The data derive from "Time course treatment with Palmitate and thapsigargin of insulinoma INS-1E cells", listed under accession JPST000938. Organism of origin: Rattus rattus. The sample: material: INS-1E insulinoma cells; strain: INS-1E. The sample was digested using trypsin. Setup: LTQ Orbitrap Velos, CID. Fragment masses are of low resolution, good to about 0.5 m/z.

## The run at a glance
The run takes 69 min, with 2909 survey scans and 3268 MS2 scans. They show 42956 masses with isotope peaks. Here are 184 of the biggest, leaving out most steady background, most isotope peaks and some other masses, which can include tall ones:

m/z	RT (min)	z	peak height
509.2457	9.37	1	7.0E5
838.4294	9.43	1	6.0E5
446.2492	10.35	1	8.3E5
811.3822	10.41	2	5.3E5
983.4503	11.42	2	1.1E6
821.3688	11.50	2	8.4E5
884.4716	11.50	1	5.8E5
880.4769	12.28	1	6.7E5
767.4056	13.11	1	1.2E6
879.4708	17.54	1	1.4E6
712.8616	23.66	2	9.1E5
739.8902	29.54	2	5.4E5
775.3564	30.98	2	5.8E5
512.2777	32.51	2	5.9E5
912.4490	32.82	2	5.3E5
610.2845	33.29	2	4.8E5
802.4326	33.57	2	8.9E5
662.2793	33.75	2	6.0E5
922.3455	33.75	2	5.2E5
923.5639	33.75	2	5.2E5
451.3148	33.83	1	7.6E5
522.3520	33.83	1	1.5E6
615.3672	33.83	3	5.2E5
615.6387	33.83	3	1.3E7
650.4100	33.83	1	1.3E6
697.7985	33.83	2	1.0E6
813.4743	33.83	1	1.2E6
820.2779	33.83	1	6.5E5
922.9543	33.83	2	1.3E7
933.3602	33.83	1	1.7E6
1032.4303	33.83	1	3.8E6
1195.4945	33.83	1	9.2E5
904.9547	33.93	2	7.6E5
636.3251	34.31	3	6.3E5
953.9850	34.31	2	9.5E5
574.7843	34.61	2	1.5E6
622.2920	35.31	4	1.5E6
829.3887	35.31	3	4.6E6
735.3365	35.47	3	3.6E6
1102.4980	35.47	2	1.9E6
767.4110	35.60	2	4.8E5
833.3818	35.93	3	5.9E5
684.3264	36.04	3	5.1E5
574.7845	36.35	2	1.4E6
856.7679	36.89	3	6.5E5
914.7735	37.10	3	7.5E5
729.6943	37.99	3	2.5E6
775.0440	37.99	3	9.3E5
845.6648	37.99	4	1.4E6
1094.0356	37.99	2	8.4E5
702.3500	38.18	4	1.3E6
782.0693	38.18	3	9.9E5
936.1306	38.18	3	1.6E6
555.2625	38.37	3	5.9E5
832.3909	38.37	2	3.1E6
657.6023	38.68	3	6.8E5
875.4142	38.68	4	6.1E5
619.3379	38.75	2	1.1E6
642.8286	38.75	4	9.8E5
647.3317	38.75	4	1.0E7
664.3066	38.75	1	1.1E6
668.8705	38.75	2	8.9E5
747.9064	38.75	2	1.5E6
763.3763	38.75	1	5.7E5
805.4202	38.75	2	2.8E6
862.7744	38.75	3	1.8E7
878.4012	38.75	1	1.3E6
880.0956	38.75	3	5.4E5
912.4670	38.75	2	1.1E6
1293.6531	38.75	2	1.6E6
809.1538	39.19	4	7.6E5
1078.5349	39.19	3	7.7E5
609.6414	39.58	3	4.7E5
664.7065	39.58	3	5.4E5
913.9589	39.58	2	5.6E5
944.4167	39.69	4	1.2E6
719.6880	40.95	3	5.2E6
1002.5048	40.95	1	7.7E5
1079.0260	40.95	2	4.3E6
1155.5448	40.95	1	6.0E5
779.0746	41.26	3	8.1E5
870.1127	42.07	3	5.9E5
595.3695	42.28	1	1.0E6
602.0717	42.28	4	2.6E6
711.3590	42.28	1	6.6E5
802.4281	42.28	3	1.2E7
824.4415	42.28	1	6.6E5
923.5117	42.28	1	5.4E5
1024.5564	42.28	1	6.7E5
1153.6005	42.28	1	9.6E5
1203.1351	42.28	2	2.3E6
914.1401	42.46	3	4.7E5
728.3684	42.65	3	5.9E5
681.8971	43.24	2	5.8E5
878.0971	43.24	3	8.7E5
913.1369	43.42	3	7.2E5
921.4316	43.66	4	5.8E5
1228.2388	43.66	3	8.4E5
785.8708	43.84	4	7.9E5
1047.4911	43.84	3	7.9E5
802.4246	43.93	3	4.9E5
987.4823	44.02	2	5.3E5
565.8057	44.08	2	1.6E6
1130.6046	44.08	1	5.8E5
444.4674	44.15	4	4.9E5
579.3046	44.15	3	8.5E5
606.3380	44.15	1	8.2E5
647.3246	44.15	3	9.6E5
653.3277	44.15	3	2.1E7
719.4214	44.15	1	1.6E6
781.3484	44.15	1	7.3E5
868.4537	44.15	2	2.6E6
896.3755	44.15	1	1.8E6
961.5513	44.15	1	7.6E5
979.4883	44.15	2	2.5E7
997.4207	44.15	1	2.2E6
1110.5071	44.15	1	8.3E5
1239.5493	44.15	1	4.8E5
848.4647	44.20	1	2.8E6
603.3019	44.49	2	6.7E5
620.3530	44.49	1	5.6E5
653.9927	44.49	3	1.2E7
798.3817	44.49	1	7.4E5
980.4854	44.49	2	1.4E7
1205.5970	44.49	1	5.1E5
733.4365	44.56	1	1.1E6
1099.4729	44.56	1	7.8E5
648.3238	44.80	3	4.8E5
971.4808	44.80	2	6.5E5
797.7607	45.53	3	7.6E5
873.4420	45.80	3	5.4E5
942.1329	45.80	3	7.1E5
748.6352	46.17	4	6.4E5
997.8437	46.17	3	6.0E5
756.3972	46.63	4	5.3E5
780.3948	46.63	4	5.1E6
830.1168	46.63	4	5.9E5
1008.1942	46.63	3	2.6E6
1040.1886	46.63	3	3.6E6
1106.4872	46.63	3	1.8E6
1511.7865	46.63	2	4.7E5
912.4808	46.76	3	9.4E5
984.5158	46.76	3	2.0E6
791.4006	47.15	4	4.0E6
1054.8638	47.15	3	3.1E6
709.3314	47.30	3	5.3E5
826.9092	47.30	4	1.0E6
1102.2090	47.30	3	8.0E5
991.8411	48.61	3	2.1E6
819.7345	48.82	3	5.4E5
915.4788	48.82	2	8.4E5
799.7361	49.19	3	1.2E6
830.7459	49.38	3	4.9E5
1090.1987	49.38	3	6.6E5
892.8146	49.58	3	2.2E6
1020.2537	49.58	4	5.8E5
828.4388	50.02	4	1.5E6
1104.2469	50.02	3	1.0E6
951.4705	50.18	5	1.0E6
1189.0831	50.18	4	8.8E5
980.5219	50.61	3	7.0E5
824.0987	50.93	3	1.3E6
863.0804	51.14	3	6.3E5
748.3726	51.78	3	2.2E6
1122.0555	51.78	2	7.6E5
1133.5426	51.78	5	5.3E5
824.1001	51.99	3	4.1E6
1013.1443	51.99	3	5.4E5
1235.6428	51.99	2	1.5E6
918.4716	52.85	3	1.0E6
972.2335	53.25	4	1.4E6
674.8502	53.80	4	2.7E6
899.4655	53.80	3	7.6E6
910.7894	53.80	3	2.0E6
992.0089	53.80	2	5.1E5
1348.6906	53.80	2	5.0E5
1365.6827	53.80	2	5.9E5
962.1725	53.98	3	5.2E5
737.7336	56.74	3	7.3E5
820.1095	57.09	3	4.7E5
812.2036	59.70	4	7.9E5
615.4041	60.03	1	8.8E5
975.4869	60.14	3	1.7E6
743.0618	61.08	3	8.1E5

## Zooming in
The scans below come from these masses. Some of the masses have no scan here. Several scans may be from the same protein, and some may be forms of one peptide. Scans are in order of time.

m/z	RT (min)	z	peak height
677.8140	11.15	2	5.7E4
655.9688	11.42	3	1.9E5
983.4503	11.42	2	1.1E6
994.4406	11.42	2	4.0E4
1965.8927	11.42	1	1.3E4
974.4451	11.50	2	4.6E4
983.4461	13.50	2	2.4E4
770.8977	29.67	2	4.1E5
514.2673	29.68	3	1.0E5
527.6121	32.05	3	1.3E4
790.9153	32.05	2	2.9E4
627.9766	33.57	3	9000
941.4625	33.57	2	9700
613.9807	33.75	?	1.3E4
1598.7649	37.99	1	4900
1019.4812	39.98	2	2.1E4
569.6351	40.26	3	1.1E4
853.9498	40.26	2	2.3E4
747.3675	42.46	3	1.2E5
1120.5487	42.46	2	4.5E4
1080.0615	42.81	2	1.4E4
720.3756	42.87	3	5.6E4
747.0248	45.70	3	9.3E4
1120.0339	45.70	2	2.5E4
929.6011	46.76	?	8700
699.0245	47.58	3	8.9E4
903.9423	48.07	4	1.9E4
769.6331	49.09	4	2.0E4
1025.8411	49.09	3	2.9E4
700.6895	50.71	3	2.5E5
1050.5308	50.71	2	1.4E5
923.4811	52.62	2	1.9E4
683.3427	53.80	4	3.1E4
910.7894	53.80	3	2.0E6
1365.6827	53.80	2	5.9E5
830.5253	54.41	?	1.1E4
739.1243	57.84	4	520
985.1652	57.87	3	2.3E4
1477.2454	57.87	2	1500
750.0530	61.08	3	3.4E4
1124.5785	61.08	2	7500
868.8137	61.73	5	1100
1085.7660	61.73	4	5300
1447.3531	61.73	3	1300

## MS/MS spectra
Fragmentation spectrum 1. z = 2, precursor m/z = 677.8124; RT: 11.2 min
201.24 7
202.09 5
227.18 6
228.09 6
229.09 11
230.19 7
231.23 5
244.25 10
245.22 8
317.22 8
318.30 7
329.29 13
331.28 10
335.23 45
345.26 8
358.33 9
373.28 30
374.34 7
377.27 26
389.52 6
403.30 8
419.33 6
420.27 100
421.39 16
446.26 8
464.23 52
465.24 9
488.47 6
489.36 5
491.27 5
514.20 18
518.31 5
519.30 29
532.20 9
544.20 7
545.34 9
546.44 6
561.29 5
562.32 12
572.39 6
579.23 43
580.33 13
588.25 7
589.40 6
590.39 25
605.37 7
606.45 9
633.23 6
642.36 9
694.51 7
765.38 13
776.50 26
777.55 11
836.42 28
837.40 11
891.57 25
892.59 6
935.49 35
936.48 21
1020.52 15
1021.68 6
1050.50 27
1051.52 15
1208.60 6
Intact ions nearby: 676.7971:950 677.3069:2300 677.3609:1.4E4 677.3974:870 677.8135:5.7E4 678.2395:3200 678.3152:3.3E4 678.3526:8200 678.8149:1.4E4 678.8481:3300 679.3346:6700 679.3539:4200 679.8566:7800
Proposed sequence: [iTRAQ8plex]-DVAADDEC[Carbamidomethyl]R - very strong
Source protein: Zinc finger CCCH type containing 7 A (Zc3h7a, D3ZP12, Rattus norvegicus)
Annotated peaks:
- y2, 335.23
- y3, 464.23
- y4, 579.23
- y6, 765.38
- y7, 836.42
- y8, 935.49
- b1, 420.27
- b2, 519.30
- b3, 590.39
- b5, 776.50
- b6, 891.57
- b7, 1020.52
- y2-H2O, 317.22
- y3-H2O, 446.26
- y4-H2O, 561.29
- b3-H2O, 572.39
- a2, 491.27
- a3 or y4-NH3, 562.32
- b1 13C, 421.39
- y3 13C, 465.24
- y4 13C, 580.33
- b5 13C, 777.55
- y7 13C, 837.40
- b6 13C, 892.59
- y8 13C, 936.48
- b7 13C, 1021.68

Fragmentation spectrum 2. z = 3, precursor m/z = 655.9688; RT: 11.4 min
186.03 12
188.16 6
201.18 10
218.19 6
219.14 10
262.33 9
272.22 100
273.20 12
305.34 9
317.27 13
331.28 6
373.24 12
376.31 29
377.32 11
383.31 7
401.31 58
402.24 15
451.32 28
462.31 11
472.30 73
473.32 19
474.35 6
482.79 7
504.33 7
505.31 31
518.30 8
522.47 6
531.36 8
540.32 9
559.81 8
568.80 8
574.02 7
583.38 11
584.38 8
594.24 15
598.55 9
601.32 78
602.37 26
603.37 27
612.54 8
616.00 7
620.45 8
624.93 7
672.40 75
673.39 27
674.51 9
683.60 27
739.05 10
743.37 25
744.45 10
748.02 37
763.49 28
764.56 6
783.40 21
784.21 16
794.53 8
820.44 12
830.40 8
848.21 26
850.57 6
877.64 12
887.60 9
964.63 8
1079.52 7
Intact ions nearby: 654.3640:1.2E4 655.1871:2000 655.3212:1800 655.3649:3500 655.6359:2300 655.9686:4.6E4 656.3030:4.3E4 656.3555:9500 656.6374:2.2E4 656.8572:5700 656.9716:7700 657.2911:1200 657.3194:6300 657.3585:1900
Proposed sequence: [iTRAQ8plex]-AEEEGGSDGSAAEAEPR - very strong
Source protein: Eukaryotic translation initiation factor 3 subunit B (Eif3b, Q4G061, Rattus norvegicus)
Annotated peaks:
- y2, 272.22
- y3, 401.31
- y3++, 201.18
- y4, 472.30
- y5, 601.32
- y6, 672.40
- y7, 743.37
- y8, 830.40
- y12++, 574.02
- b1, 376.31
- b2, 505.31
- b4, 763.49
- b5, 820.44
- b7, 964.63
- b7++, 482.79
- b8, 1079.52
- b8++, 540.32
- b9++, 568.80
- b10++, 612.54
- b12++, 683.60
- b13++, 748.02
- b14++, 783.40
- b15++, 848.21
- y3-H2O, 383.31
- y5-H2O, 583.38
- b8-H2O++, 531.36
- b9-H2O++, 559.81
- b10-H2O++, 603.37
- b13-H2O++, 739.05
- b16-H2O++ or y9, 887.60
- y3 13C, 402.24
- y4 13C, 473.32
- y6 13C, 673.39
- y7 13C, 744.45
- b4 13C, 764.56

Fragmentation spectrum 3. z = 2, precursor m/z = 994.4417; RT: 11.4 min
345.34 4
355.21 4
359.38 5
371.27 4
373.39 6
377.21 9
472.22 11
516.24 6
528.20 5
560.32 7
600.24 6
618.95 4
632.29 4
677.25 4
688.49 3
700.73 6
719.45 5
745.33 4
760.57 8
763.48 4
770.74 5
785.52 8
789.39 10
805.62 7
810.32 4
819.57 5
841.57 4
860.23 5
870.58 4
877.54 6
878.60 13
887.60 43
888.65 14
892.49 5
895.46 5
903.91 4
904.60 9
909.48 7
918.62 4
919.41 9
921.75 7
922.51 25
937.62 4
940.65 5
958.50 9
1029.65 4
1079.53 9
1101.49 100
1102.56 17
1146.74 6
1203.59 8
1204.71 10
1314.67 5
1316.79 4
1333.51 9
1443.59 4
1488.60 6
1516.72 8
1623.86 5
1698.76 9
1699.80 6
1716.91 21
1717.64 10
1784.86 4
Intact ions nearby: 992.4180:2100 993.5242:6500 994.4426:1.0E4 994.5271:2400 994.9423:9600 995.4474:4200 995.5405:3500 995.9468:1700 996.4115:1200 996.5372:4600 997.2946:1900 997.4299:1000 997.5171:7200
Proposed sequence: [iTRAQ8plex]-AEEEGGSDGSAAEAEPR with a sodium ion in place of a proton (+21.982 Da) (unlocalised) - weak
Source protein: Eukaryotic translation initiation factor 3 subunit B (Eif3b, Q4G061, Rattus norvegicus), if the peptide is right
Annotated peaks:
- y4, 472.22
- y9, 887.60
- y12, 1146.74
- y13, 1203.59
- b4, 785.52
- b8, 1101.49
- b11, 1316.79
- b13, 1516.72
- b15, 1716.91
- y9-NH3, 870.58
- y14-H2O, 1314.67
- y15-H2O, 1443.59
- b15-H2O, 1698.76
- a7, 958.50
- y9 13C, 888.65
- b8 13C, 1102.56
- b15-H2O 13C, 1699.80

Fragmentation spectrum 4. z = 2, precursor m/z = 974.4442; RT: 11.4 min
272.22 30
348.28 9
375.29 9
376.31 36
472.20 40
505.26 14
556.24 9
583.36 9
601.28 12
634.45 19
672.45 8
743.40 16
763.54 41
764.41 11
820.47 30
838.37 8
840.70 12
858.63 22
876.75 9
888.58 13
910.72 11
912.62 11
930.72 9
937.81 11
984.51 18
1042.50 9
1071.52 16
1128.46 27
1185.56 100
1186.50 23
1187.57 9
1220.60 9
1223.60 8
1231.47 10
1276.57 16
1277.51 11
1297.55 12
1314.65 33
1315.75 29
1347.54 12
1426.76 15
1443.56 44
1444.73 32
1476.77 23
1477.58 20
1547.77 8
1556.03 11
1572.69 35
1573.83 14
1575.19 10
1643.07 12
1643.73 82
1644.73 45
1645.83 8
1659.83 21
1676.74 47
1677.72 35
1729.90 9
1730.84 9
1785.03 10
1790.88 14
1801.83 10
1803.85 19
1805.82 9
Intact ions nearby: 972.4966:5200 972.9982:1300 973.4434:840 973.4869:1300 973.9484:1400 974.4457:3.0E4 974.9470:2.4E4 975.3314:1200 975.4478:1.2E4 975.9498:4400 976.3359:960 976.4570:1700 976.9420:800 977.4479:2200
Proposed sequence: [iTRAQ8plex]-AEEEGGSD[Dehydrated]GSAAEAEPR - weak; or [iTRAQ8plex]-AEEEGGSDGS[Dehydrated]AAEAEPR - very weak; or [iTRAQ8plex]-AEEEGGS[Dehydrated]DGSAAEAEPR - very weak
Source protein: Eukaryotic translation initiation factor 3 subunit B (Eif3b, Q4G061, Rattus norvegicus)
Annotated peaks for the leading candidate:
- y2, 272.22
- y4, 472.20
- y5, 601.28
- y6, 672.45
- y7, 743.40
- y10, 984.51
- y11, 1071.52
- y12, 1128.46
- y13, 1185.56
- y14, 1314.65
- y15, 1443.56
- y16, 1572.69
- b1, 376.31
- b2, 505.26
- b3, 634.45
- b4, 763.54
- b5, 820.47
- b11, 1276.57
- b12, 1347.54
- b13, 1476.77
- b14, 1547.77
- b15, 1676.74
- y5-H2O, 583.36
- y14-NH3, 1297.55
- a1, 348.28
- b4 13C, 764.41
- y13 13C, 1186.50
- b11 13C, 1277.51
- y14 13C, 1315.75
- y15 13C, 1444.73
- b13 13C, 1477.58
- y16 13C, 1573.83
- b15 13C, 1677.72

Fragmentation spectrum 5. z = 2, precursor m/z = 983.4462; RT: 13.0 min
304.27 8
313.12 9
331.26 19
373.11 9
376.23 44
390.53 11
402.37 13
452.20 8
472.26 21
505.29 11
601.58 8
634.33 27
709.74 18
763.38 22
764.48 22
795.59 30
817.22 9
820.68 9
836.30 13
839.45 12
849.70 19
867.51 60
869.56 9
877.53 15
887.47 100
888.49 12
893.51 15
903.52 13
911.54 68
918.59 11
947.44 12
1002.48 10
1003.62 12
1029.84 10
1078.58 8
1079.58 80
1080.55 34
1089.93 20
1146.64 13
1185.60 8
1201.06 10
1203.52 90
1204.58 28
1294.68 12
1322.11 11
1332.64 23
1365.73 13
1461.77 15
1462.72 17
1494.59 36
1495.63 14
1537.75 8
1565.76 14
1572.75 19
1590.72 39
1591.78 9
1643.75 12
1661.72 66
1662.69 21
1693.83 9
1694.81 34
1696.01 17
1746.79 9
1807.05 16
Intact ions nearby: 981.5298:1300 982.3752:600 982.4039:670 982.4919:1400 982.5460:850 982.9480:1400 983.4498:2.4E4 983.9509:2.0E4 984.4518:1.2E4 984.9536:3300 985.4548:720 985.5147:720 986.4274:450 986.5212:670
Same neutral mass as scan 2, at another charge, but 2 min later. Recurring here: scan 2's b1, b2, b4, b8 and y4.
Proposed sequence: [iTRAQ8plex]-AEEEGGSDGSAAEAEPR - very strong
Source protein: Eukaryotic translation initiation factor 3 subunit B (Eif3b, Q4G061, Rattus norvegicus)
Annotated peaks:
- y4, 472.26
- y9, 887.47
- y10, 1002.48
- y12, 1146.64
- y13, 1203.52
- y14, 1332.64
- y15, 1461.77
- y16, 1590.72
- b1, 376.23
- b2, 505.29
- b3, 634.33
- b4, 763.38
- b6, 877.53
- b8, 1079.58
- b11, 1294.68
- b12, 1365.73
- b13, 1494.59
- b14, 1565.76
- b15, 1694.81
- y13-H2O, 1185.60
- y16-H2O, 1572.75
- b7-NH3, 947.44
- a14, 1537.75
- y9 13C, 888.49
- b8 13C, 1080.55
- y13 13C, 1204.58
- y15 13C, 1462.72
- b13 13C, 1495.63
- y16 13C, 1591.78
- b15 13C, 1696.01

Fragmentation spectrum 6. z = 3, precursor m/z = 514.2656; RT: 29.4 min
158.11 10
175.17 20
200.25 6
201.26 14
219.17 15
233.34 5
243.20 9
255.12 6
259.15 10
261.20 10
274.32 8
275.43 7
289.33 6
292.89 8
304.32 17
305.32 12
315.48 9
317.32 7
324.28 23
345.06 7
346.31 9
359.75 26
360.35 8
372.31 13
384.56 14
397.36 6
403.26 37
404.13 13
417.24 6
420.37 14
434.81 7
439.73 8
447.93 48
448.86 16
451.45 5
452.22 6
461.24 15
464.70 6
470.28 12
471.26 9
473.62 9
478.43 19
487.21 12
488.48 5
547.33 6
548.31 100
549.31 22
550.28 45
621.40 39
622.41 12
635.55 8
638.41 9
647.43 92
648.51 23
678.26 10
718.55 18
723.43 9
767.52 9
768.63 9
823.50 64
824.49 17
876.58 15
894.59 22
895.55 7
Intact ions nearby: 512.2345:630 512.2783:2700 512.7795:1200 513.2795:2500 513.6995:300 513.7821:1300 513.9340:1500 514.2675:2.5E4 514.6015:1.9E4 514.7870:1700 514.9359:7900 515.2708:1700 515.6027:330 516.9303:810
Proposed sequence: [iTRAQ8plex]-DQVAN[Deamidated]SAFVER - very strong
Source protein: Heat shock protein HSP 90-alpha (Hsp90aa1, P82995, Rattus norvegicus)
Annotated peaks:
- y1, 175.17
- y2, 304.32
- y3, 403.26
- y4, 550.28
- y5, 621.40
- y7, 823.50
- y8, 894.59
- y8++, 447.93
- b1, 420.37
- b2, 548.31
- b3, 647.43
- b4, 718.55
- b5++, 417.24
- y1-NH3, 158.11
- y9-H2O++, 488.48
- y3 13C, 404.13
- b2 13C, 549.31
- y5 13C, 622.41
- b3 13C, 648.51
- y7 13C, 824.49
- y8 13C, 895.55

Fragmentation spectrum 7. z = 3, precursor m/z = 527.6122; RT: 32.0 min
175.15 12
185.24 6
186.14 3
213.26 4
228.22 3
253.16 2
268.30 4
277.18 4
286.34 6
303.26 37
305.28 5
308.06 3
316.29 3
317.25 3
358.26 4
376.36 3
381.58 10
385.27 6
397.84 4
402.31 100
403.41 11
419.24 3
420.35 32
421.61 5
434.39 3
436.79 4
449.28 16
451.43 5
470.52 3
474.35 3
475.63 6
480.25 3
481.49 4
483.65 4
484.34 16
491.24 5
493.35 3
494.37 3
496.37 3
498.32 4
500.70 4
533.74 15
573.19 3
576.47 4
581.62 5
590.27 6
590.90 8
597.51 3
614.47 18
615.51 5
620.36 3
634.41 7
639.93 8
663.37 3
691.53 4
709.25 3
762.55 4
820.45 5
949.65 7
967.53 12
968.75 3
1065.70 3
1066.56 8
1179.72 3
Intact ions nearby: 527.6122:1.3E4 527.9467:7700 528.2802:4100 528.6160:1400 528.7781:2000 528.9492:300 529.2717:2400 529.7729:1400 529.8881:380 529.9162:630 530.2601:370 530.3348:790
Proposed sequence: [iTRAQ8plex]-DVN[Deamidated]GEM[Oxidation]VLVQR - strong
Source protein: DNA repair protein RAD50 (Rad50, Q9JIL8, Rattus norvegicus)
Annotated peaks:
- y1, 175.15
- y2, 303.26
- y3, 402.31
- y5, 614.47
- y6++, 381.58
- y8++, 474.35
- b1, 420.35
- b3, 634.41
- b4, 691.53
- b5, 820.45
- b6, 967.53
- b6++, 484.34
- b7, 1066.56
- b7++, 533.74
- b8, 1179.72
- b9++, 639.93
- y3-NH3, 385.27
- y4-NH3, 498.32
- y3 13C, 403.41
- y5 13C, 615.51

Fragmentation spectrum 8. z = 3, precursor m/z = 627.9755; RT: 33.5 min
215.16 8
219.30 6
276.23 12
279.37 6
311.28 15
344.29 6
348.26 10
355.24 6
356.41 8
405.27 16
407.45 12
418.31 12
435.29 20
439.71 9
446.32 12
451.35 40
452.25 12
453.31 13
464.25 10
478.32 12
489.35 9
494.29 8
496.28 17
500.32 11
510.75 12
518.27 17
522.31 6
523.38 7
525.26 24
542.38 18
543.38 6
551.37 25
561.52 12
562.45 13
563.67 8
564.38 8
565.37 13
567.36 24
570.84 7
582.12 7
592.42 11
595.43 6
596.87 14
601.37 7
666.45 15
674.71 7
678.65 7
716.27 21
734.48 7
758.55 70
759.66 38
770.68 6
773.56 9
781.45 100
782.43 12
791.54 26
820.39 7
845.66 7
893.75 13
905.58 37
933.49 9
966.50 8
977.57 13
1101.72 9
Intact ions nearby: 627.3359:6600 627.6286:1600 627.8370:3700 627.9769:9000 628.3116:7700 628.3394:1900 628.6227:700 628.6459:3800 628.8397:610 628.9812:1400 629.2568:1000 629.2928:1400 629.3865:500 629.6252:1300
Proposed sequence: [iTRAQ8plex]-DM[Oxidation]VDPVNGDTLTER - very strong
Source protein: Nitric oxide synthase-interacting protein (Nosip, A0A8I5ZL30, Rattus norvegicus)
Annotated peaks:
- y3, 405.27
- y4, 518.27
- y6, 734.48
- y7, 791.54
- y8, 905.58
- y8++, 453.31
- y10, 1101.72
- y10++, 551.37
- b2, 567.36
- b3, 666.45
- b4, 781.45
- b6, 977.57
- y4-H2O, 500.32
- y5-H2O, 601.37
- y10-H2O++, 542.38
- b13-H2O++, 845.66
- b4 13C, 782.43

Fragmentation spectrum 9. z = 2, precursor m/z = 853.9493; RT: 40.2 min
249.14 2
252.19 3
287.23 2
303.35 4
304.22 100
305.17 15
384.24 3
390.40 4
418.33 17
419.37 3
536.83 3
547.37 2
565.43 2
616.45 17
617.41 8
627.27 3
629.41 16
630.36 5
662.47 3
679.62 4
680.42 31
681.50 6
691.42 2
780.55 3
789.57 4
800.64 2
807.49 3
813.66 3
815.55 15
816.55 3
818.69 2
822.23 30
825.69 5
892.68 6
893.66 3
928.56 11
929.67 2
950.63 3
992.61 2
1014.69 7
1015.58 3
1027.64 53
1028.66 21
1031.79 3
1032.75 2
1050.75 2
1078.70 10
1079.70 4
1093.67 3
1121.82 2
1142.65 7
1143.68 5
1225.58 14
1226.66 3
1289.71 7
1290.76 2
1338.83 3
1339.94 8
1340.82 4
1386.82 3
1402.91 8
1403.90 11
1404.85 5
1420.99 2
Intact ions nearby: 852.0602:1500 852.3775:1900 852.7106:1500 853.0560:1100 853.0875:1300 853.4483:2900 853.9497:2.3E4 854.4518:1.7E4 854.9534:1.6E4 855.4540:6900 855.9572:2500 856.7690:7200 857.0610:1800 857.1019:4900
Proposed sequence: [iTRAQ8plex]-IM[Oxidation]N[Deamidated]VIGEPIDER - very strong
Source protein: ATP synthase F(1) complex catalytic subunit beta, mitochondrial (Atp5f1b, P10719, Rattus norvegicus)
Annotated peaks:
- y2, 304.22
- y5, 629.41
- y7, 815.55
- y8, 928.56
- y9, 1027.64
- y10, 1142.65
- y11, 1289.71
- b1, 418.33
- b2, 565.43
- b3, 680.42
- b5, 892.68
- b7, 1078.70
- b10, 1403.90
- y2-NH3, 287.23
- b2-H2O, 547.37
- b3-H2O, 662.47
- b10-NH3, 1386.82
- a1, 390.40
- y5 13C, 630.36
- b3 13C, 681.50
- y7 13C, 816.55
- b5 13C, 893.66
- y8 13C, 929.67
- y9 13C, 1028.66
- b7 13C, 1079.70
- y10 13C, 1143.68
- y11 13C, 1290.76
- b10 13C, 1404.85

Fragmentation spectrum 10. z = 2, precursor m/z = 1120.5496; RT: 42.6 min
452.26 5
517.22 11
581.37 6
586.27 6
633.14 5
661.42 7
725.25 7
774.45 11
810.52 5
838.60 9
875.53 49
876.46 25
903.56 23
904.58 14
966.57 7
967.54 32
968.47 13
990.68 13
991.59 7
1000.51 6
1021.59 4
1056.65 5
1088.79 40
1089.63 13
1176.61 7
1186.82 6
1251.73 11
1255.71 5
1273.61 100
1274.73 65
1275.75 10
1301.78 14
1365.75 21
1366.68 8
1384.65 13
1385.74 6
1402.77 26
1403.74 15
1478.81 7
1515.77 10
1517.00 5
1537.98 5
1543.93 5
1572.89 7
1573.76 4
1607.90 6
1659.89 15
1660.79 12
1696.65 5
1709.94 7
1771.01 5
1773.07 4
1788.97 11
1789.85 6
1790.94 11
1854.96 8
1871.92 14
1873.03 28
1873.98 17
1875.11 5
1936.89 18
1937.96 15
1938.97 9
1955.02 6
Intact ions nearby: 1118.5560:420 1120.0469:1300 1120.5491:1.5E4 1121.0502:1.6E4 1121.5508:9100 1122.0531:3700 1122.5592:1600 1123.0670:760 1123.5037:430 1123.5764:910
Proposed sequence: [iTRAQ8plex]-M[Oxidation]ESGIEPSVDLETLDER - very strong
Source protein: BWK-1 (Gid8, A0A8I6AEK9, Rattus norvegicus)
Annotated peaks:
- y7, 875.53
- y8, 990.68
- y9, 1089.63
- y10, 1176.61
- y11, 1273.61
- y12, 1402.77
- y13, 1515.77
- y14, 1572.89
- y15, 1659.89
- y16, 1788.97
- b1, 452.26
- b2, 581.37
- b5, 838.60
- b6, 967.54
- b10, 1365.75
- b11, 1478.81
- b12, 1607.90
- b15, 1936.89
- y11-H2O, 1255.71
- y12-H2O, 1384.65
- y16-H2O, 1771.01
- a5, 810.52
- y7 13C, 876.46
- b6 13C, 968.47
- y8 13C, 991.59
- y11 13C, 1274.73
- b10 13C, 1366.68
- y12 13C, 1403.74
- y14 13C, 1573.76
- y15 13C, 1660.79
- y16 13C, 1789.85
- b15 13C, 1937.96

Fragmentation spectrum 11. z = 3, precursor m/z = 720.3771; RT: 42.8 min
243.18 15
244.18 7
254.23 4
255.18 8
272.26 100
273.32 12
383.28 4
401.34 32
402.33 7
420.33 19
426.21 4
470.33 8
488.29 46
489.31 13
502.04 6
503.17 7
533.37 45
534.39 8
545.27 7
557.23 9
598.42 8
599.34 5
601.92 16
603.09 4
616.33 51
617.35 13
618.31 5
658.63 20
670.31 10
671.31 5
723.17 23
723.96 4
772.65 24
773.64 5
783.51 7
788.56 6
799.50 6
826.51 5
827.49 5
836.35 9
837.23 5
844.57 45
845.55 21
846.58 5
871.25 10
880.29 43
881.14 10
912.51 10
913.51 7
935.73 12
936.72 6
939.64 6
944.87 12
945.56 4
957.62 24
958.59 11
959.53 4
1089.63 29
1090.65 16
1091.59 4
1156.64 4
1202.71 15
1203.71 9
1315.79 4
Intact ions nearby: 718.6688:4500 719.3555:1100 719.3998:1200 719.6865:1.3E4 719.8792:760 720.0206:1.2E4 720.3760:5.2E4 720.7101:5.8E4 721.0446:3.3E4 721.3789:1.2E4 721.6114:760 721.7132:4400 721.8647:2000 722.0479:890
Proposed sequence: [iTRAQ8plex]-DLPSAGDEILEVQSEPR - very strong
Source protein: Translation initiation factor IF-2, mitochondrial (Mtif2, A0ABZ3NN93, Rattus norvegicus)
Annotated peaks:
- y2, 272.26
- y3, 401.34
- y4, 488.29
- y5, 616.33
- y7, 844.57
- y8, 957.62
- b1, 420.33
- b2, 533.37
- b5, 788.56
- b8, 1089.63
- b8++, 545.27
- b9, 1202.71
- b9++, 601.92
- b10, 1315.79
- b10++, 658.63
- b11++, 723.17
- b12++, 772.65
- b13++, 836.35
- b14++, 880.29
- b15++, 944.87
- y2-H2O, 254.23
- y2-NH3, 255.18
- y3-H2O, 383.28
- y5-H2O, 598.42
- y7-H2O, 826.51
- y8-H2O, 939.64
- b15-H2O++, 935.73
- y3 13C, 402.33
- y4 13C, 489.31
- b2 13C, 534.39
- y5 13C, 617.35
- y8 13C, 958.59
- b8 13C, 1090.65
- b9 13C, 1203.71

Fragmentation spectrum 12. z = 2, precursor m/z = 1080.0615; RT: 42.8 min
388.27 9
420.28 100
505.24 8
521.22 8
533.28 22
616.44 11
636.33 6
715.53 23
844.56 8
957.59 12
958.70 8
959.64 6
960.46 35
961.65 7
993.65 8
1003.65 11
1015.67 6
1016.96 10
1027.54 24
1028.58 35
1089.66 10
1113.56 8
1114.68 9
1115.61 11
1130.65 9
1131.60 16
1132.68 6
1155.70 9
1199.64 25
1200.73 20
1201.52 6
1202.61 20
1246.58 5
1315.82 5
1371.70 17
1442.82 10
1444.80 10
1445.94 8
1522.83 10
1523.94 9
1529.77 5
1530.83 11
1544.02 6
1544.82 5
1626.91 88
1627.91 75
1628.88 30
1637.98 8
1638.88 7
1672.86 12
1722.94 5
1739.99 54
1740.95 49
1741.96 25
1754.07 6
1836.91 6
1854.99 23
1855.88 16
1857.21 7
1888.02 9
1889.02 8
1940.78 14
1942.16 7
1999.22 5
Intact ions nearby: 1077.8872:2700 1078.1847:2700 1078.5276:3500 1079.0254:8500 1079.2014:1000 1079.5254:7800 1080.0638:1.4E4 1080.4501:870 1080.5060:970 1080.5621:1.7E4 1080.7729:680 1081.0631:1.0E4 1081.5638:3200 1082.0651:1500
The same neutral mass as scan 11, in a different charge state and at about the same time. Recurring here: that scan's b1, b2, b8, b9, b10, y5, y7 and y8.
Proposed sequence: [iTRAQ8plex]-DLPSAGDEILEVQSEPR - very strong
Source protein: Translation initiation factor IF-2, mitochondrial (Mtif2, A0ABZ3NN93, Rattus norvegicus)
Annotated peaks:
- y5, 616.44
- y6, 715.53
- y7, 844.56
- y8, 957.59
- y10, 1199.64
- y12, 1371.70
- y13, 1442.82
- y14, 1529.77
- y15, 1626.91
- y16, 1739.99
- b1, 420.28
- b2, 533.28
- b7, 960.46
- b8, 1089.66
- b9, 1202.61
- b10, 1315.82
- b11, 1444.80
- b12, 1544.02
- b15, 1888.02
- y16-NH3, 1722.94
- a2, 505.24
- y8 13C, 958.70
- b7 13C, 961.65
- y10 13C, 1200.73
- b11 13C, 1445.94
- b12 13C, 1544.82
- y15 13C, 1627.91
- y16 13C, 1740.95
- b15 13C, 1889.02

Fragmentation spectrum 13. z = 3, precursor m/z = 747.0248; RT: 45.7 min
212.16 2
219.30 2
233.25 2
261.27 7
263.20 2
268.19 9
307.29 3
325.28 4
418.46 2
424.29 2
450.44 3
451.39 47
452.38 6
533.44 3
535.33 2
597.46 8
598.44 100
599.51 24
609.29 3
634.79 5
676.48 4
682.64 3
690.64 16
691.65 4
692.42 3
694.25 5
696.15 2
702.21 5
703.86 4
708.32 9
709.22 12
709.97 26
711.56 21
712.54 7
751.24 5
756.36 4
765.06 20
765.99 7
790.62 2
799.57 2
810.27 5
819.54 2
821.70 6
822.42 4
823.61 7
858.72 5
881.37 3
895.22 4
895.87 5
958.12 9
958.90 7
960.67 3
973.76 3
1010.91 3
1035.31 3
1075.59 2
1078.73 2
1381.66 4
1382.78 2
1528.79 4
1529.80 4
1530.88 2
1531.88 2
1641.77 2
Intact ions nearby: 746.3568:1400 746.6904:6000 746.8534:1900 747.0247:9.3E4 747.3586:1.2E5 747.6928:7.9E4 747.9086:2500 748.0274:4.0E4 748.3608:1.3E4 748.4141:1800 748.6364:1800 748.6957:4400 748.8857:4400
Proposed sequence: [Acetyl]-AGPGPGDQDEHYDFLFK[iTRAQ8plex] - strong
Source protein: Ras-related protein Rab-43 (Rab43, Q53B90, Rattus norvegicus)
Annotated peaks:
- y1, 451.39
- y2, 598.44
- y3, 711.56
- y4, 858.72
- y5, 973.76
- y10++, 823.61
- y13++, 958.12
- y15++, 1035.31
- y15+++, 690.64
- b3, 268.19
- b4, 325.28
- b13, 1381.66
- b14, 1528.79
- b14++, 765.06
- b15, 1641.77
- b4-H2O, 307.29
- y1 13C, 452.38
- y2 13C, 599.51
- y3 13C, 712.54
- b13 13C, 1382.78
- b14 13C, 1529.80

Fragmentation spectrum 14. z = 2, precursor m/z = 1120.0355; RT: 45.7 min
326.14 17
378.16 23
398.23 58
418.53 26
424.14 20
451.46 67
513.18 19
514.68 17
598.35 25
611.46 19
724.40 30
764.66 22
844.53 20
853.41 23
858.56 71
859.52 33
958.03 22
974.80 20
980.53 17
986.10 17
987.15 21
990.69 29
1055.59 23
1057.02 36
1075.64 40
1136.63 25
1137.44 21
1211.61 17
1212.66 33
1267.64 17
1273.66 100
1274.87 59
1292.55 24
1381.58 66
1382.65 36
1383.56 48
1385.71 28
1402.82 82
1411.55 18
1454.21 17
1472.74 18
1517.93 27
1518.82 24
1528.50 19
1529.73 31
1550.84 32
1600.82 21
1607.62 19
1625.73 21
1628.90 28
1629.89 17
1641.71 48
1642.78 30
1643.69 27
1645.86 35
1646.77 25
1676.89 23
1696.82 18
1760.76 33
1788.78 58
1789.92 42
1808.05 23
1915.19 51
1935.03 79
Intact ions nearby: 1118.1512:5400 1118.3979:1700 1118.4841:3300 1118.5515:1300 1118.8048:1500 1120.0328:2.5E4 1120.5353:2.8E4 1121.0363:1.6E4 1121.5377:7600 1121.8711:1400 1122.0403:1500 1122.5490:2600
The same neutral mass as scan 13, at another charge and at about the same time. Recurring here: that scan's b13, b14, b15, y1, y2, y4 and y13++.
Proposed sequence: [Acetyl]-AGPGPGDQDEHYDFLFK[iTRAQ8plex] - very strong
Source protein: Ras-related protein Rab-43 (Rab43, Q53B90, Rattus norvegicus)
Annotated peaks:
- y1, 451.46
- y2, 598.35
- y4, 858.56
- y6, 1136.63
- y7, 1273.66
- y8, 1402.82
- y9, 1517.93
- y10, 1645.86
- y11, 1760.76
- y13++, 958.03
- b13, 1381.58
- b14, 1528.50
- b15, 1641.71
- b16, 1788.78
- y8-NH3, 1385.71
- y10-NH3, 1628.90
- y4 13C, 859.52
- y6 13C, 1137.44
- b13 13C, 1382.65
- y9 13C, 1518.82
- y10-NH3 13C, 1629.89
- b15 13C, 1642.78
- y10 13C, 1646.77
- b16 13C, 1789.92

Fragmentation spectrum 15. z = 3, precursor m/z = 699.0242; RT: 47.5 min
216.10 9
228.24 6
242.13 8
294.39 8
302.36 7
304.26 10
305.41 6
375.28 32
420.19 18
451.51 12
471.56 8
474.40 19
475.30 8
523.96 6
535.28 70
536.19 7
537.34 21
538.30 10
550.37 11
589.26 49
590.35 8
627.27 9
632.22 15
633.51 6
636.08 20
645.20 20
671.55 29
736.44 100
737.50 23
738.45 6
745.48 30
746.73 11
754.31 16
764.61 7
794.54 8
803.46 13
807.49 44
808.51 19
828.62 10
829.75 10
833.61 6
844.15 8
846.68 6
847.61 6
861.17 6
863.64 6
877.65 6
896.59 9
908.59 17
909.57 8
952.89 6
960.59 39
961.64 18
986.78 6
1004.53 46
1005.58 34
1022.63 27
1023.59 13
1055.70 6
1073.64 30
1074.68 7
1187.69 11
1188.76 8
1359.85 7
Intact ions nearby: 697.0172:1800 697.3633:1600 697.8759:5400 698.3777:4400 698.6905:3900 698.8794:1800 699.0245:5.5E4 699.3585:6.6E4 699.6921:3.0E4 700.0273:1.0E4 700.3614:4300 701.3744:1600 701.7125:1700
Proposed sequence: [iTRAQ8plex]-DDPLTNLNTAFDVAER - very strong
Source protein: Alpha-actinin-1 (Actn1, Q9Z1P2, Rattus norvegicus)
Annotated peaks:
- y2, 304.26
- y3, 375.28
- y4, 474.40
- y5, 589.26
- y6, 736.44
- y7, 807.49
- y8, 908.59
- y9, 1022.63
- b1, 420.19
- b2, 535.28
- b3, 632.22
- b4, 745.48
- b5, 846.68
- b6, 960.59
- b7, 1073.64
- b7++, 537.34
- b8, 1187.69
- b9++, 645.20
- b10, 1359.85
- b11++, 754.31
- b13++, 861.17
- b14++, 896.59
- b5-H2O, 828.62
- b7-H2O, 1055.70
- b9-H2O++, 636.08
- b10-H2O++, 671.55
- y4 13C, 475.30
- b2 13C, 536.19
- y5 13C, 590.35
- y6 13C, 737.50
- y7 13C, 808.51
- y8 13C, 909.57
- b6 13C, 961.64
- y9 13C, 1023.59
- b7 13C, 1074.68
- b8 13C, 1188.76

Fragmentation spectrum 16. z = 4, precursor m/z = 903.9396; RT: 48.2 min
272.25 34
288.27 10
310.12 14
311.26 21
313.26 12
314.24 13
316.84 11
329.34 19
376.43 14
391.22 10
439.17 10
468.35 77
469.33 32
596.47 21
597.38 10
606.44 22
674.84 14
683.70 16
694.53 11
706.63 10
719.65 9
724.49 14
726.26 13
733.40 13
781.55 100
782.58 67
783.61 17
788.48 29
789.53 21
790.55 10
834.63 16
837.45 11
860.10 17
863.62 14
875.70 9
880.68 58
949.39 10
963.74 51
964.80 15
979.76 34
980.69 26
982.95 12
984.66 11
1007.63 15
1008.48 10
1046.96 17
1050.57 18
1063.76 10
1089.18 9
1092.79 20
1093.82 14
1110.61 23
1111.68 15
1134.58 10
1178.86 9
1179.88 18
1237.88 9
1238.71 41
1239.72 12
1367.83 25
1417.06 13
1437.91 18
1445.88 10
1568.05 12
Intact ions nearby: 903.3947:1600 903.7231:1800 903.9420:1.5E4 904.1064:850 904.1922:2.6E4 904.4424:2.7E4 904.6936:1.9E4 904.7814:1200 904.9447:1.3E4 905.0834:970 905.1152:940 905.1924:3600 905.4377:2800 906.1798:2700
Proposed sequence: [iTRAQ8plex]-ATEVEEFQQAESTAAADC[Carbamidomethyl]DYLVVGQQPVPR - very strong
Source protein: Ral GTPase-activating protein subunit alpha-2 (Ralgapa2, P86411, Rattus norvegicus)
Annotated peaks:
- y2, 272.25
- y4, 468.35
- y5, 596.47
- y6, 724.49
- y7, 781.55
- y8, 880.68
- y9, 979.76
- y10, 1092.79
- b1, 376.43
- b3, 606.44
- b5, 834.63
- b6, 963.74
- b7, 1110.61
- b8, 1238.71
- b10, 1437.91
- b10++, 719.65
- b15++, 949.39
- b16++, 984.66
- b19++, 1179.88
- b23++, 1417.06
- y8-NH3, 863.62
- y11-H2O, 1237.88
- y4 13C, 469.33
- y5 13C, 597.38
- b6 13C, 964.80
- y10 13C, 1093.82
- b7 13C, 1111.68
- b8 13C, 1239.72

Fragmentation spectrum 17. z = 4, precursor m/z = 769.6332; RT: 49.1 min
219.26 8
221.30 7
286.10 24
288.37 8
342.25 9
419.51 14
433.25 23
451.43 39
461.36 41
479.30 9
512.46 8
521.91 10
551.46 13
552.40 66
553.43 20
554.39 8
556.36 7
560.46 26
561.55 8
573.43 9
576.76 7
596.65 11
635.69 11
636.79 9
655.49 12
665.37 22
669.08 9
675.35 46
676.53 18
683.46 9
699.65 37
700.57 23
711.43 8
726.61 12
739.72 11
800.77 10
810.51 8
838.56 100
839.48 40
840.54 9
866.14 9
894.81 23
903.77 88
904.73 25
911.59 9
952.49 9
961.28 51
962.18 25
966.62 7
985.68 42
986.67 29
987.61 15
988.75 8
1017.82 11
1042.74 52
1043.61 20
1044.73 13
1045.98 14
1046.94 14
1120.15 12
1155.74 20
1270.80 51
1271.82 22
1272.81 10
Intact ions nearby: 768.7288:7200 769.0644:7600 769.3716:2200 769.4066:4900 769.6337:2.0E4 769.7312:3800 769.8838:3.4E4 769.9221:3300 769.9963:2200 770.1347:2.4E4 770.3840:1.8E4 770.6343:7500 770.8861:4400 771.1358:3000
Proposed sequence: [iTRAQ8plex]-GVVDYFGLDPEDVDVM[Oxidation]M[Oxidation]GTFTK[iTRAQ8plex] - very strong
Source protein: Serine palmitoyltransferase 2 (Sptlc2, Q3B7D2, Rattus norvegicus)
Annotated peaks:
- y1, 451.43
- y2, 552.40
- y3, 699.65
- y7++, 576.76
- y9++, 683.46
- y13++, 903.77
- y14++, 961.28
- y15++, 1017.82
- y16++, 1045.98
- b2, 461.36
- b3, 560.46
- b4, 675.35
- b5, 838.56
- b6, 985.68
- b7, 1042.74
- b8, 1155.74
- b9, 1270.80
- y2 13C, 553.43
- b3 13C, 561.55
- b4 13C, 676.53
- b5 13C, 839.48
- b7 13C, 1043.61
- b9 13C, 1271.82

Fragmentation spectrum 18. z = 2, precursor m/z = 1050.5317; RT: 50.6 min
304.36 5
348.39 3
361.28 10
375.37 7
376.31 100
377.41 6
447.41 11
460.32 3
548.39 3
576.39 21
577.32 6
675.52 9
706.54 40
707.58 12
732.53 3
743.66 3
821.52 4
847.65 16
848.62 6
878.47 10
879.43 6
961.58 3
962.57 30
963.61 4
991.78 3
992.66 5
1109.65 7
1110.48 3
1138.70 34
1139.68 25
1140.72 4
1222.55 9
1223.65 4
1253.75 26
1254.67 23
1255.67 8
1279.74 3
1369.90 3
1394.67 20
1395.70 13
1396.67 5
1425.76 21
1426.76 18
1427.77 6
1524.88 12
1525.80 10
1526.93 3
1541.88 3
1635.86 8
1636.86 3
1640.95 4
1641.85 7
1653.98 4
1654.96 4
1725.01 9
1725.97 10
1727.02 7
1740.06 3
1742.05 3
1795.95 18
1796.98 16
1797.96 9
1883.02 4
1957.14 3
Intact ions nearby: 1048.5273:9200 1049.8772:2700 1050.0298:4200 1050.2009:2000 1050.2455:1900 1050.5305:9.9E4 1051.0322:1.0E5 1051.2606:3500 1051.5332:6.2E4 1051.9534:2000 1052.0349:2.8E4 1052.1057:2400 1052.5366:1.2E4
Proposed sequence: [iTRAQ8plex]-AAEVGDDFLGDFVVGER - very strong
Source protein: CAP-Gly domain-containing linker protein 2 (Clip2, O55156, Rattus norvegicus)
Annotated peaks:
- y2, 304.36
- y3, 361.28
- y4, 460.32
- y6, 706.54
- y7, 821.52
- y8, 878.47
- y10, 1138.70
- y11, 1253.75
- y13, 1425.76
- y14, 1524.88
- y15, 1653.98
- y16, 1725.01
- b1, 376.31
- b2, 447.41
- b3, 576.39
- b4, 675.52
- b5, 732.53
- b6, 847.65
- b7, 962.57
- b8, 1109.65
- b10, 1279.74
- b11, 1394.67
- b12, 1541.88
- b13, 1640.95
- b14, 1740.06
- y15-H2O, 1635.86
- a1, 348.39
- a3, 548.39
- b1 13C, 377.41
- b3 13C, 577.32
- y6 13C, 707.58
- b6 13C, 848.62
- y8 13C, 879.43
- b7 13C, 963.61
- b8 13C, 1110.48
- y10 13C, 1139.68
- y11 13C, 1254.67
- b11 13C, 1395.70
- y13 13C, 1426.76
- y14 13C, 1525.80
- y15 13C, 1654.96
- y16 13C, 1725.97

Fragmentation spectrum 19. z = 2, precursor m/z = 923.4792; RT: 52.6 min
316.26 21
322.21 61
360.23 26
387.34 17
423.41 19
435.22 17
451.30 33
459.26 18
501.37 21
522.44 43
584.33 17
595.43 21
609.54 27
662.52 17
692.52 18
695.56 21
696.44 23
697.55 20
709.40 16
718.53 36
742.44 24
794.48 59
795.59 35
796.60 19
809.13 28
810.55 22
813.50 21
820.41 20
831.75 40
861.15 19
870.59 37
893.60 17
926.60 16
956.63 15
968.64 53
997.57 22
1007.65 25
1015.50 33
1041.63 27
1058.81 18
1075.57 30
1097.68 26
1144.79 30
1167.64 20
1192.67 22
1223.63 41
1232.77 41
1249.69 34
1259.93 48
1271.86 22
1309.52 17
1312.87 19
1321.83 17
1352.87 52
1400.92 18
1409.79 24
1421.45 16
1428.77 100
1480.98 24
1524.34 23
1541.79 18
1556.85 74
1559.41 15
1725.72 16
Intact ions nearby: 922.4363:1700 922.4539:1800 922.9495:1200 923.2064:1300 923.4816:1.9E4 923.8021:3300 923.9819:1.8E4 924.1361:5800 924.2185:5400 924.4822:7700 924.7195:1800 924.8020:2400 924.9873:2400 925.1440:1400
Proposed sequence: [iTRAQ8plex]-LTQALDNYEGFSLA - very strong
Source protein: Hect domain and RLD 3 (Predicted), isoform CRA_a (Herc3, A6K140, Rattus norvegicus)
Annotated peaks:
- y9, 1015.50
- y13, 1428.77
- b4, 718.53
- b5, 831.75
- b8, 1223.63
- b9, 1352.87
- b10, 1409.79
- b11, 1556.85
- y9-H2O, 997.57
- b2-H2O, 501.37
- b5-H2O, 813.50

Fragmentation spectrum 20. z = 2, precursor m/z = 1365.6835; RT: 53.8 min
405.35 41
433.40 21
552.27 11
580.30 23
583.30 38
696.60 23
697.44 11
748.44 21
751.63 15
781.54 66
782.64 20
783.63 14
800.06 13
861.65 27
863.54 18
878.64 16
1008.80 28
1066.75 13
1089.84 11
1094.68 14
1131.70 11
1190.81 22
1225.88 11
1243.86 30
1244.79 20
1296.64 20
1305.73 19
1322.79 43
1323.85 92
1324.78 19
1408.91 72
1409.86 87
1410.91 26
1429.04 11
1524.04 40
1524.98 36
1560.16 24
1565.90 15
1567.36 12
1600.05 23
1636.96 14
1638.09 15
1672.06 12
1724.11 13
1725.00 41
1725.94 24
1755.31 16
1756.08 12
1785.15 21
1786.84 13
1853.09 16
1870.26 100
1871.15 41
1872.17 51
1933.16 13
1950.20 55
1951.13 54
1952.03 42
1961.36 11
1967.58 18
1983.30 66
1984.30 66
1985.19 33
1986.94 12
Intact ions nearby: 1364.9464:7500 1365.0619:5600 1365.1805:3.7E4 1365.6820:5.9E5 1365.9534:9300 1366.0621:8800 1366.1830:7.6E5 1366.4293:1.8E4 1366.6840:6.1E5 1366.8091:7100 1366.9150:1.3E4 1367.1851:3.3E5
Proposed sequence: [iTRAQ8plex]-GAFSNPESLDLYRDIPELQDF - very strong
Source protein: Acetoacetyl-CoA synthetase (Aacs, Q9JMI1, Rattus norvegicus)
Annotated peaks:
- y6, 748.44
- y11, 1408.91
- y12, 1524.04
- y13, 1636.96
- y14, 1724.11
- y15, 1853.09
- y16, 1950.20
- b2, 433.40
- b5, 781.54
- b6, 878.64
- b8, 1094.68
- b10, 1322.79
- b13, 1755.31
- b14, 1870.26
- b15, 1983.30
- b19++, 1225.88
- y16-NH3, 1933.16
- b9-NH3, 1190.81
- b10-NH3, 1305.73
- a2, 405.35
- a8, 1066.75
- y7 or b6-NH3, 861.65
- b5 13C, 782.64
- y12 13C, 1524.98
- y13 13C, 1638.09
- b14 13C, 1871.15
- y16 13C, 1951.13
- b15 13C, 1984.30

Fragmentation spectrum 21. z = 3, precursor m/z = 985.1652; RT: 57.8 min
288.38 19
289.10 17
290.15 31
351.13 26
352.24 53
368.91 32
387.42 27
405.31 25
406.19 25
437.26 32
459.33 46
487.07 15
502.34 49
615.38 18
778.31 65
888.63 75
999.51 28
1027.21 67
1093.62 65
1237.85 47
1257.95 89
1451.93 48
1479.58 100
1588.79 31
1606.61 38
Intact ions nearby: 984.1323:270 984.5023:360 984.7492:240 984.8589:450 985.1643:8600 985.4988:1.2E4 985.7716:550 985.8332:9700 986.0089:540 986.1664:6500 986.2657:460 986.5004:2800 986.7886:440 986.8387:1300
Proposed sequence: [iTRAQ8plex]-ALSC[Carbamidomethyl]QEVTEEEVLDASC[Carbamidomethyl]LLDVLR - strong
Source protein: Ubiquitin carboxyl-terminal hydrolase 30 (Usp30, D3ZPG5, Rattus norvegicus)
Annotated peaks:
- y2, 288.38
- y3, 387.42
- y4, 502.34
- y5, 615.38
- y7, 888.63
- b3++, 289.10
- b4++, 368.91
- b10, 1451.93

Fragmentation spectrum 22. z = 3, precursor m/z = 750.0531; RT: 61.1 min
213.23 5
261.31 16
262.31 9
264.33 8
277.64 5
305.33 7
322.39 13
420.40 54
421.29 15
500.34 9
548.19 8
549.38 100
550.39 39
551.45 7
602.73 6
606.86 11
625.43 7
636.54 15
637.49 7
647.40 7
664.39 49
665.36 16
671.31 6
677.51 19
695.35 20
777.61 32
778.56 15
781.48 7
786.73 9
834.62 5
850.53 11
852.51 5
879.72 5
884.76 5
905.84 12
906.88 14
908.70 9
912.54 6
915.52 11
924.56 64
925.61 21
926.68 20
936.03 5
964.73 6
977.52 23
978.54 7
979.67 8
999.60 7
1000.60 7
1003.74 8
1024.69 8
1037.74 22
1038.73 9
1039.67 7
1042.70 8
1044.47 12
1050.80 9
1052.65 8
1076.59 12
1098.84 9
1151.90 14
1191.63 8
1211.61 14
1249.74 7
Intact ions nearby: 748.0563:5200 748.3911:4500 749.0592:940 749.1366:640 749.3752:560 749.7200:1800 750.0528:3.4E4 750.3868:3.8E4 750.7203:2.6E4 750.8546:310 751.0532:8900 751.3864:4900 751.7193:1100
Proposed sequence: [iTRAQ8plex]-DQEGQDVLLFIDNIFR + a sodium ion in place of a proton (+21.982 Da) (site open) - strong
Source protein: ATP synthase F(1) complex catalytic subunit beta, mitochondrial (Atp5f1b, P10719, Rattus norvegicus)
Annotated peaks:
- y2, 322.39
- y4, 549.38
- y5, 664.39
- y6, 777.61
- y7, 924.56
- y10, 1249.74
- y10++, 625.43
- y13++, 786.73
- b1, 420.40
- b3, 677.51
- b6, 999.60
- b7, 1098.84
- b8, 1211.61
- b12++, 850.53
- y2-NH3, 305.33
- y5-NH3, 647.40
- a5, 834.62
- y8 or b15++, 1037.74
- b1 13C, 421.29
- y4 13C, 550.39
- y5 13C, 665.36
- y6 13C, 778.56
- y7 13C, 925.61

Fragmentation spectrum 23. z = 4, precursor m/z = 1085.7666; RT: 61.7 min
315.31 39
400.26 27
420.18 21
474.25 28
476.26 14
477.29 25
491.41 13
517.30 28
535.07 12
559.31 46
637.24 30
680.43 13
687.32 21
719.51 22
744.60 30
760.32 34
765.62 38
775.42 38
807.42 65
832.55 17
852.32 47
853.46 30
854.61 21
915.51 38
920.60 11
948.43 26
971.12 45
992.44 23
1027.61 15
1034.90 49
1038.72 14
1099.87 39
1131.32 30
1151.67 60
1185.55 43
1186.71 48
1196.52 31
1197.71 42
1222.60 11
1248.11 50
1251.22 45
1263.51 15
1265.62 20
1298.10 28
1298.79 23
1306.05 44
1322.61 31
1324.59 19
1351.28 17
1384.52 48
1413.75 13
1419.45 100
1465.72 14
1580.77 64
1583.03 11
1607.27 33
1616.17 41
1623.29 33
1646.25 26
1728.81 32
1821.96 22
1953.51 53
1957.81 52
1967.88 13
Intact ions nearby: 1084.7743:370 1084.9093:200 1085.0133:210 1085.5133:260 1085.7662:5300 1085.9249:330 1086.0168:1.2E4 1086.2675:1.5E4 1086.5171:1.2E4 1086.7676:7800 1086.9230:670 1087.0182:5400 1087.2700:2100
Proposed sequence: [iTRAQ8plex]-DC[Carbamidomethyl]AGVILYTAEC[Carbamidomethyl]ATQVALDGIQC[Carbamidomethyl]LGGNGYINDFPM[Oxidation]GR - strong
Source protein: Isovaleryl-CoA dehydrogenase, mitochondrial (Ivd, P12007, Rattus norvegicus)
Annotated peaks:
- y4, 476.26
- y7, 852.32
- y10, 1185.55
- y13, 1413.75
- b1, 420.18
- b5, 807.42
- b6, 920.60
- b7++, 517.30
- b8, 1196.52
- b13, 1728.81
- b15, 1957.81
- b21++, 1263.51
- y8-NH3, 948.43
- y18-NH3, 1967.88
- y7 13C, 853.46

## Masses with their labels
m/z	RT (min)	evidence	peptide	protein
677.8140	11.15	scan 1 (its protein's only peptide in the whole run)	[iTRAQ8plex]-DVAADDEC[Carbamidomethyl]R	Zc3h7a (rests on one peptide)
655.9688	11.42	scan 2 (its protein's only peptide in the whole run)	[iTRAQ8plex]-AEEEGGSDGSAAEAEPR	Eif3b (rests on one peptide)
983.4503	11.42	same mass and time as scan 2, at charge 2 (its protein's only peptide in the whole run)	[iTRAQ8plex]-AEEEGGSDGSAAEAEPR	Eif3b (rests on one peptide)
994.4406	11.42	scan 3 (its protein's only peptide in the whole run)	[iTRAQ8plex]-AEEEGGSDGSAAEAEPR and a sodium ion in place of a proton (+21.982 Da), position not fixed by the fragments (only a guess)	Eif3b, if the peptide is right (rests on one peptide)
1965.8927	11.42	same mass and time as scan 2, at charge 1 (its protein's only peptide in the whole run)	[iTRAQ8plex]-AEEEGGSDGSAAEAEPR	Eif3b (rests on one peptide)
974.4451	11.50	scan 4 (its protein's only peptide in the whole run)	[iTRAQ8plex]-AEEEGGSD[Dehydrated]GSAAEAEPR (site uncertain)	Eif3b (rests on one peptide)
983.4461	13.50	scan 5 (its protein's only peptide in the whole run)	[iTRAQ8plex]-AEEEGGSDGSAAEAEPR	Eif3b (rests on one peptide)
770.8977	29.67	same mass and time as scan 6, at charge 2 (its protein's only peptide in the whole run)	[iTRAQ8plex]-DQVAN[Deamidated]SAFVER	Hsp90aa1 (rests on one peptide)
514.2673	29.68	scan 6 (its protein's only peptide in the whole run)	[iTRAQ8plex]-DQVAN[Deamidated]SAFVER	Hsp90aa1 (rests on one peptide)
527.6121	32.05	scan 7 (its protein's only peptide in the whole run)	[iTRAQ8plex]-DVN[Deamidated]GEM[Oxidation]VLVQR	Rad50 (rests on one peptide)
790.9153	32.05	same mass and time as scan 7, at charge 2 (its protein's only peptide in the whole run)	[iTRAQ8plex]-DVN[Deamidated]GEM[Oxidation]VLVQR	Rad50 (rests on one peptide)
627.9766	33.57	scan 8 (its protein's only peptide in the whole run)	[iTRAQ8plex]-DM[Oxidation]VDPVNGDTLTER	Nosip (rests on one peptide)
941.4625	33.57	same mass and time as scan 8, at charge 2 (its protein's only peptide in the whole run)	[iTRAQ8plex]-DM[Oxidation]VDPVNGDTLTER	Nosip (rests on one peptide)
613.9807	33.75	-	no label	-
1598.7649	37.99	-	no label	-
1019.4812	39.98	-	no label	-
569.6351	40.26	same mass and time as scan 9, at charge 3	[iTRAQ8plex]-IM[Oxidation]N[Deamidated]VIGEPIDER	Atp5f1b
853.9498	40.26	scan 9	[iTRAQ8plex]-IM[Oxidation]N[Deamidated]VIGEPIDER	Atp5f1b
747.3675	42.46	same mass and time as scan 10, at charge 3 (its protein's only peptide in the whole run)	[iTRAQ8plex]-M[Oxidation]ESGIEPSVDLETLDER	Gid8 (rests on one peptide)
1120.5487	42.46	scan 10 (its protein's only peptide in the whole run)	[iTRAQ8plex]-M[Oxidation]ESGIEPSVDLETLDER	Gid8 (rests on one peptide)
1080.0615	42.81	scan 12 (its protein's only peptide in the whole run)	[iTRAQ8plex]-DLPSAGDEILEVQSEPR	Mtif2 (rests on one peptide)
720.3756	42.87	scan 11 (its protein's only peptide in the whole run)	[iTRAQ8plex]-DLPSAGDEILEVQSEPR	Mtif2 (rests on one peptide)
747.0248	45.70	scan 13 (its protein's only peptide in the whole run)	[Acetyl]-AGPGPGDQDEHYDFLFK[iTRAQ8plex]	Rab43 (rests on one peptide)
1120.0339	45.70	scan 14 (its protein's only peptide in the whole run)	[Acetyl]-AGPGPGDQDEHYDFLFK[iTRAQ8plex]	Rab43 (rests on one peptide)
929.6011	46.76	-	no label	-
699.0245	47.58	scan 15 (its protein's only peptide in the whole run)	[iTRAQ8plex]-DDPLTNLNTAFDVAER	Actn1 (rests on one peptide)
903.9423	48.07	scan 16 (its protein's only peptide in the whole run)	[iTRAQ8plex]-ATEVEEFQQAESTAAADC[Carbamidomethyl]DYLVVGQQPVPR	Ralgapa2 (rests on one peptide)
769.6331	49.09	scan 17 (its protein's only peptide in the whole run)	[iTRAQ8plex]-GVVDYFGLDPEDVDVM[Oxidation]M[Oxidation]GTFTK[iTRAQ8plex]	Sptlc2 (rests on one peptide)
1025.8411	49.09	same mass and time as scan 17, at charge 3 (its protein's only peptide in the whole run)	[iTRAQ8plex]-GVVDYFGLDPEDVDVM[Oxidation]M[Oxidation]GTFTK[iTRAQ8plex]	Sptlc2 (rests on one peptide)
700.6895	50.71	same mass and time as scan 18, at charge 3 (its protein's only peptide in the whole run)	[iTRAQ8plex]-AAEVGDDFLGDFVVGER	Clip2 (rests on one peptide)
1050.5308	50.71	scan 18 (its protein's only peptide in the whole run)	[iTRAQ8plex]-AAEVGDDFLGDFVVGER	Clip2 (rests on one peptide)
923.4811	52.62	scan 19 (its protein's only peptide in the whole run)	[iTRAQ8plex]-LTQALDNYEGFSLA	Herc3 (rests on one peptide)
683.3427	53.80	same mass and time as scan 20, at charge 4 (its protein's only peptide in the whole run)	[iTRAQ8plex]-GAFSNPESLDLYRDIPELQDF	Aacs (rests on one peptide)
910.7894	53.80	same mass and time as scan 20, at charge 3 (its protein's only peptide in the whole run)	[iTRAQ8plex]-GAFSNPESLDLYRDIPELQDF	Aacs (rests on one peptide)
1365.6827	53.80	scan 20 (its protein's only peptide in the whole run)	[iTRAQ8plex]-GAFSNPESLDLYRDIPELQDF	Aacs (rests on one peptide)
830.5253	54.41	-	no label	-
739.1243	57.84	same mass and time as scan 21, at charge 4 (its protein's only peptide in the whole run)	[iTRAQ8plex]-ALSC[Carbamidomethyl]QEVTEEEVLDASC[Carbamidomethyl]LLDVLR	Usp30 (rests on one peptide)
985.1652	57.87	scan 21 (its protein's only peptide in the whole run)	[iTRAQ8plex]-ALSC[Carbamidomethyl]QEVTEEEVLDASC[Carbamidomethyl]LLDVLR	Usp30 (rests on one peptide)
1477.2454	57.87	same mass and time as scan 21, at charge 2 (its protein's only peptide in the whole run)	[iTRAQ8plex]-ALSC[Carbamidomethyl]QEVTEEEVLDASC[Carbamidomethyl]LLDVLR	Usp30 (rests on one peptide)
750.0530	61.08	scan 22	[iTRAQ8plex]-DQEGQDVLLFIDNIFR, carrying a sodium ion in place of a proton (+21.982 Da) at an undetermined site	Atp5f1b
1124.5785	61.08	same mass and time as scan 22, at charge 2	[iTRAQ8plex]-DQEGQDVLLFIDNIFR with a sodium ion in place of a proton (+21.982 Da); the site is not settled	Atp5f1b
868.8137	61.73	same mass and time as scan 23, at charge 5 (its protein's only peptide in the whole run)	[iTRAQ8plex]-DC[Carbamidomethyl]AGVILYTAEC[Carbamidomethyl]ATQVALDGIQC[Carbamidomethyl]LGGNGYINDFPM[Oxidation]GR	Ivd (rests on one peptide)
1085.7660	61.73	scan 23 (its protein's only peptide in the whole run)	[iTRAQ8plex]-DC[Carbamidomethyl]AGVILYTAEC[Carbamidomethyl]ATQVALDGIQC[Carbamidomethyl]LGGNGYINDFPM[Oxidation]GR	Ivd (rests on one peptide)
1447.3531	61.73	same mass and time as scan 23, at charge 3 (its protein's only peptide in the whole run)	[iTRAQ8plex]-DC[Carbamidomethyl]AGVILYTAEC[Carbamidomethyl]ATQVALDGIQC[Carbamidomethyl]LGGNGYINDFPM[Oxidation]GR	Ivd (rests on one peptide)

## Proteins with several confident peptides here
- Scans 9 and 22: 2 peptides of ATP synthase F(1) complex catalytic subunit beta, mitochondrial (Atp5f1b, P10719, Rattus norvegicus). These scans cover residues 144-155 and 295-310 of its 529 residues.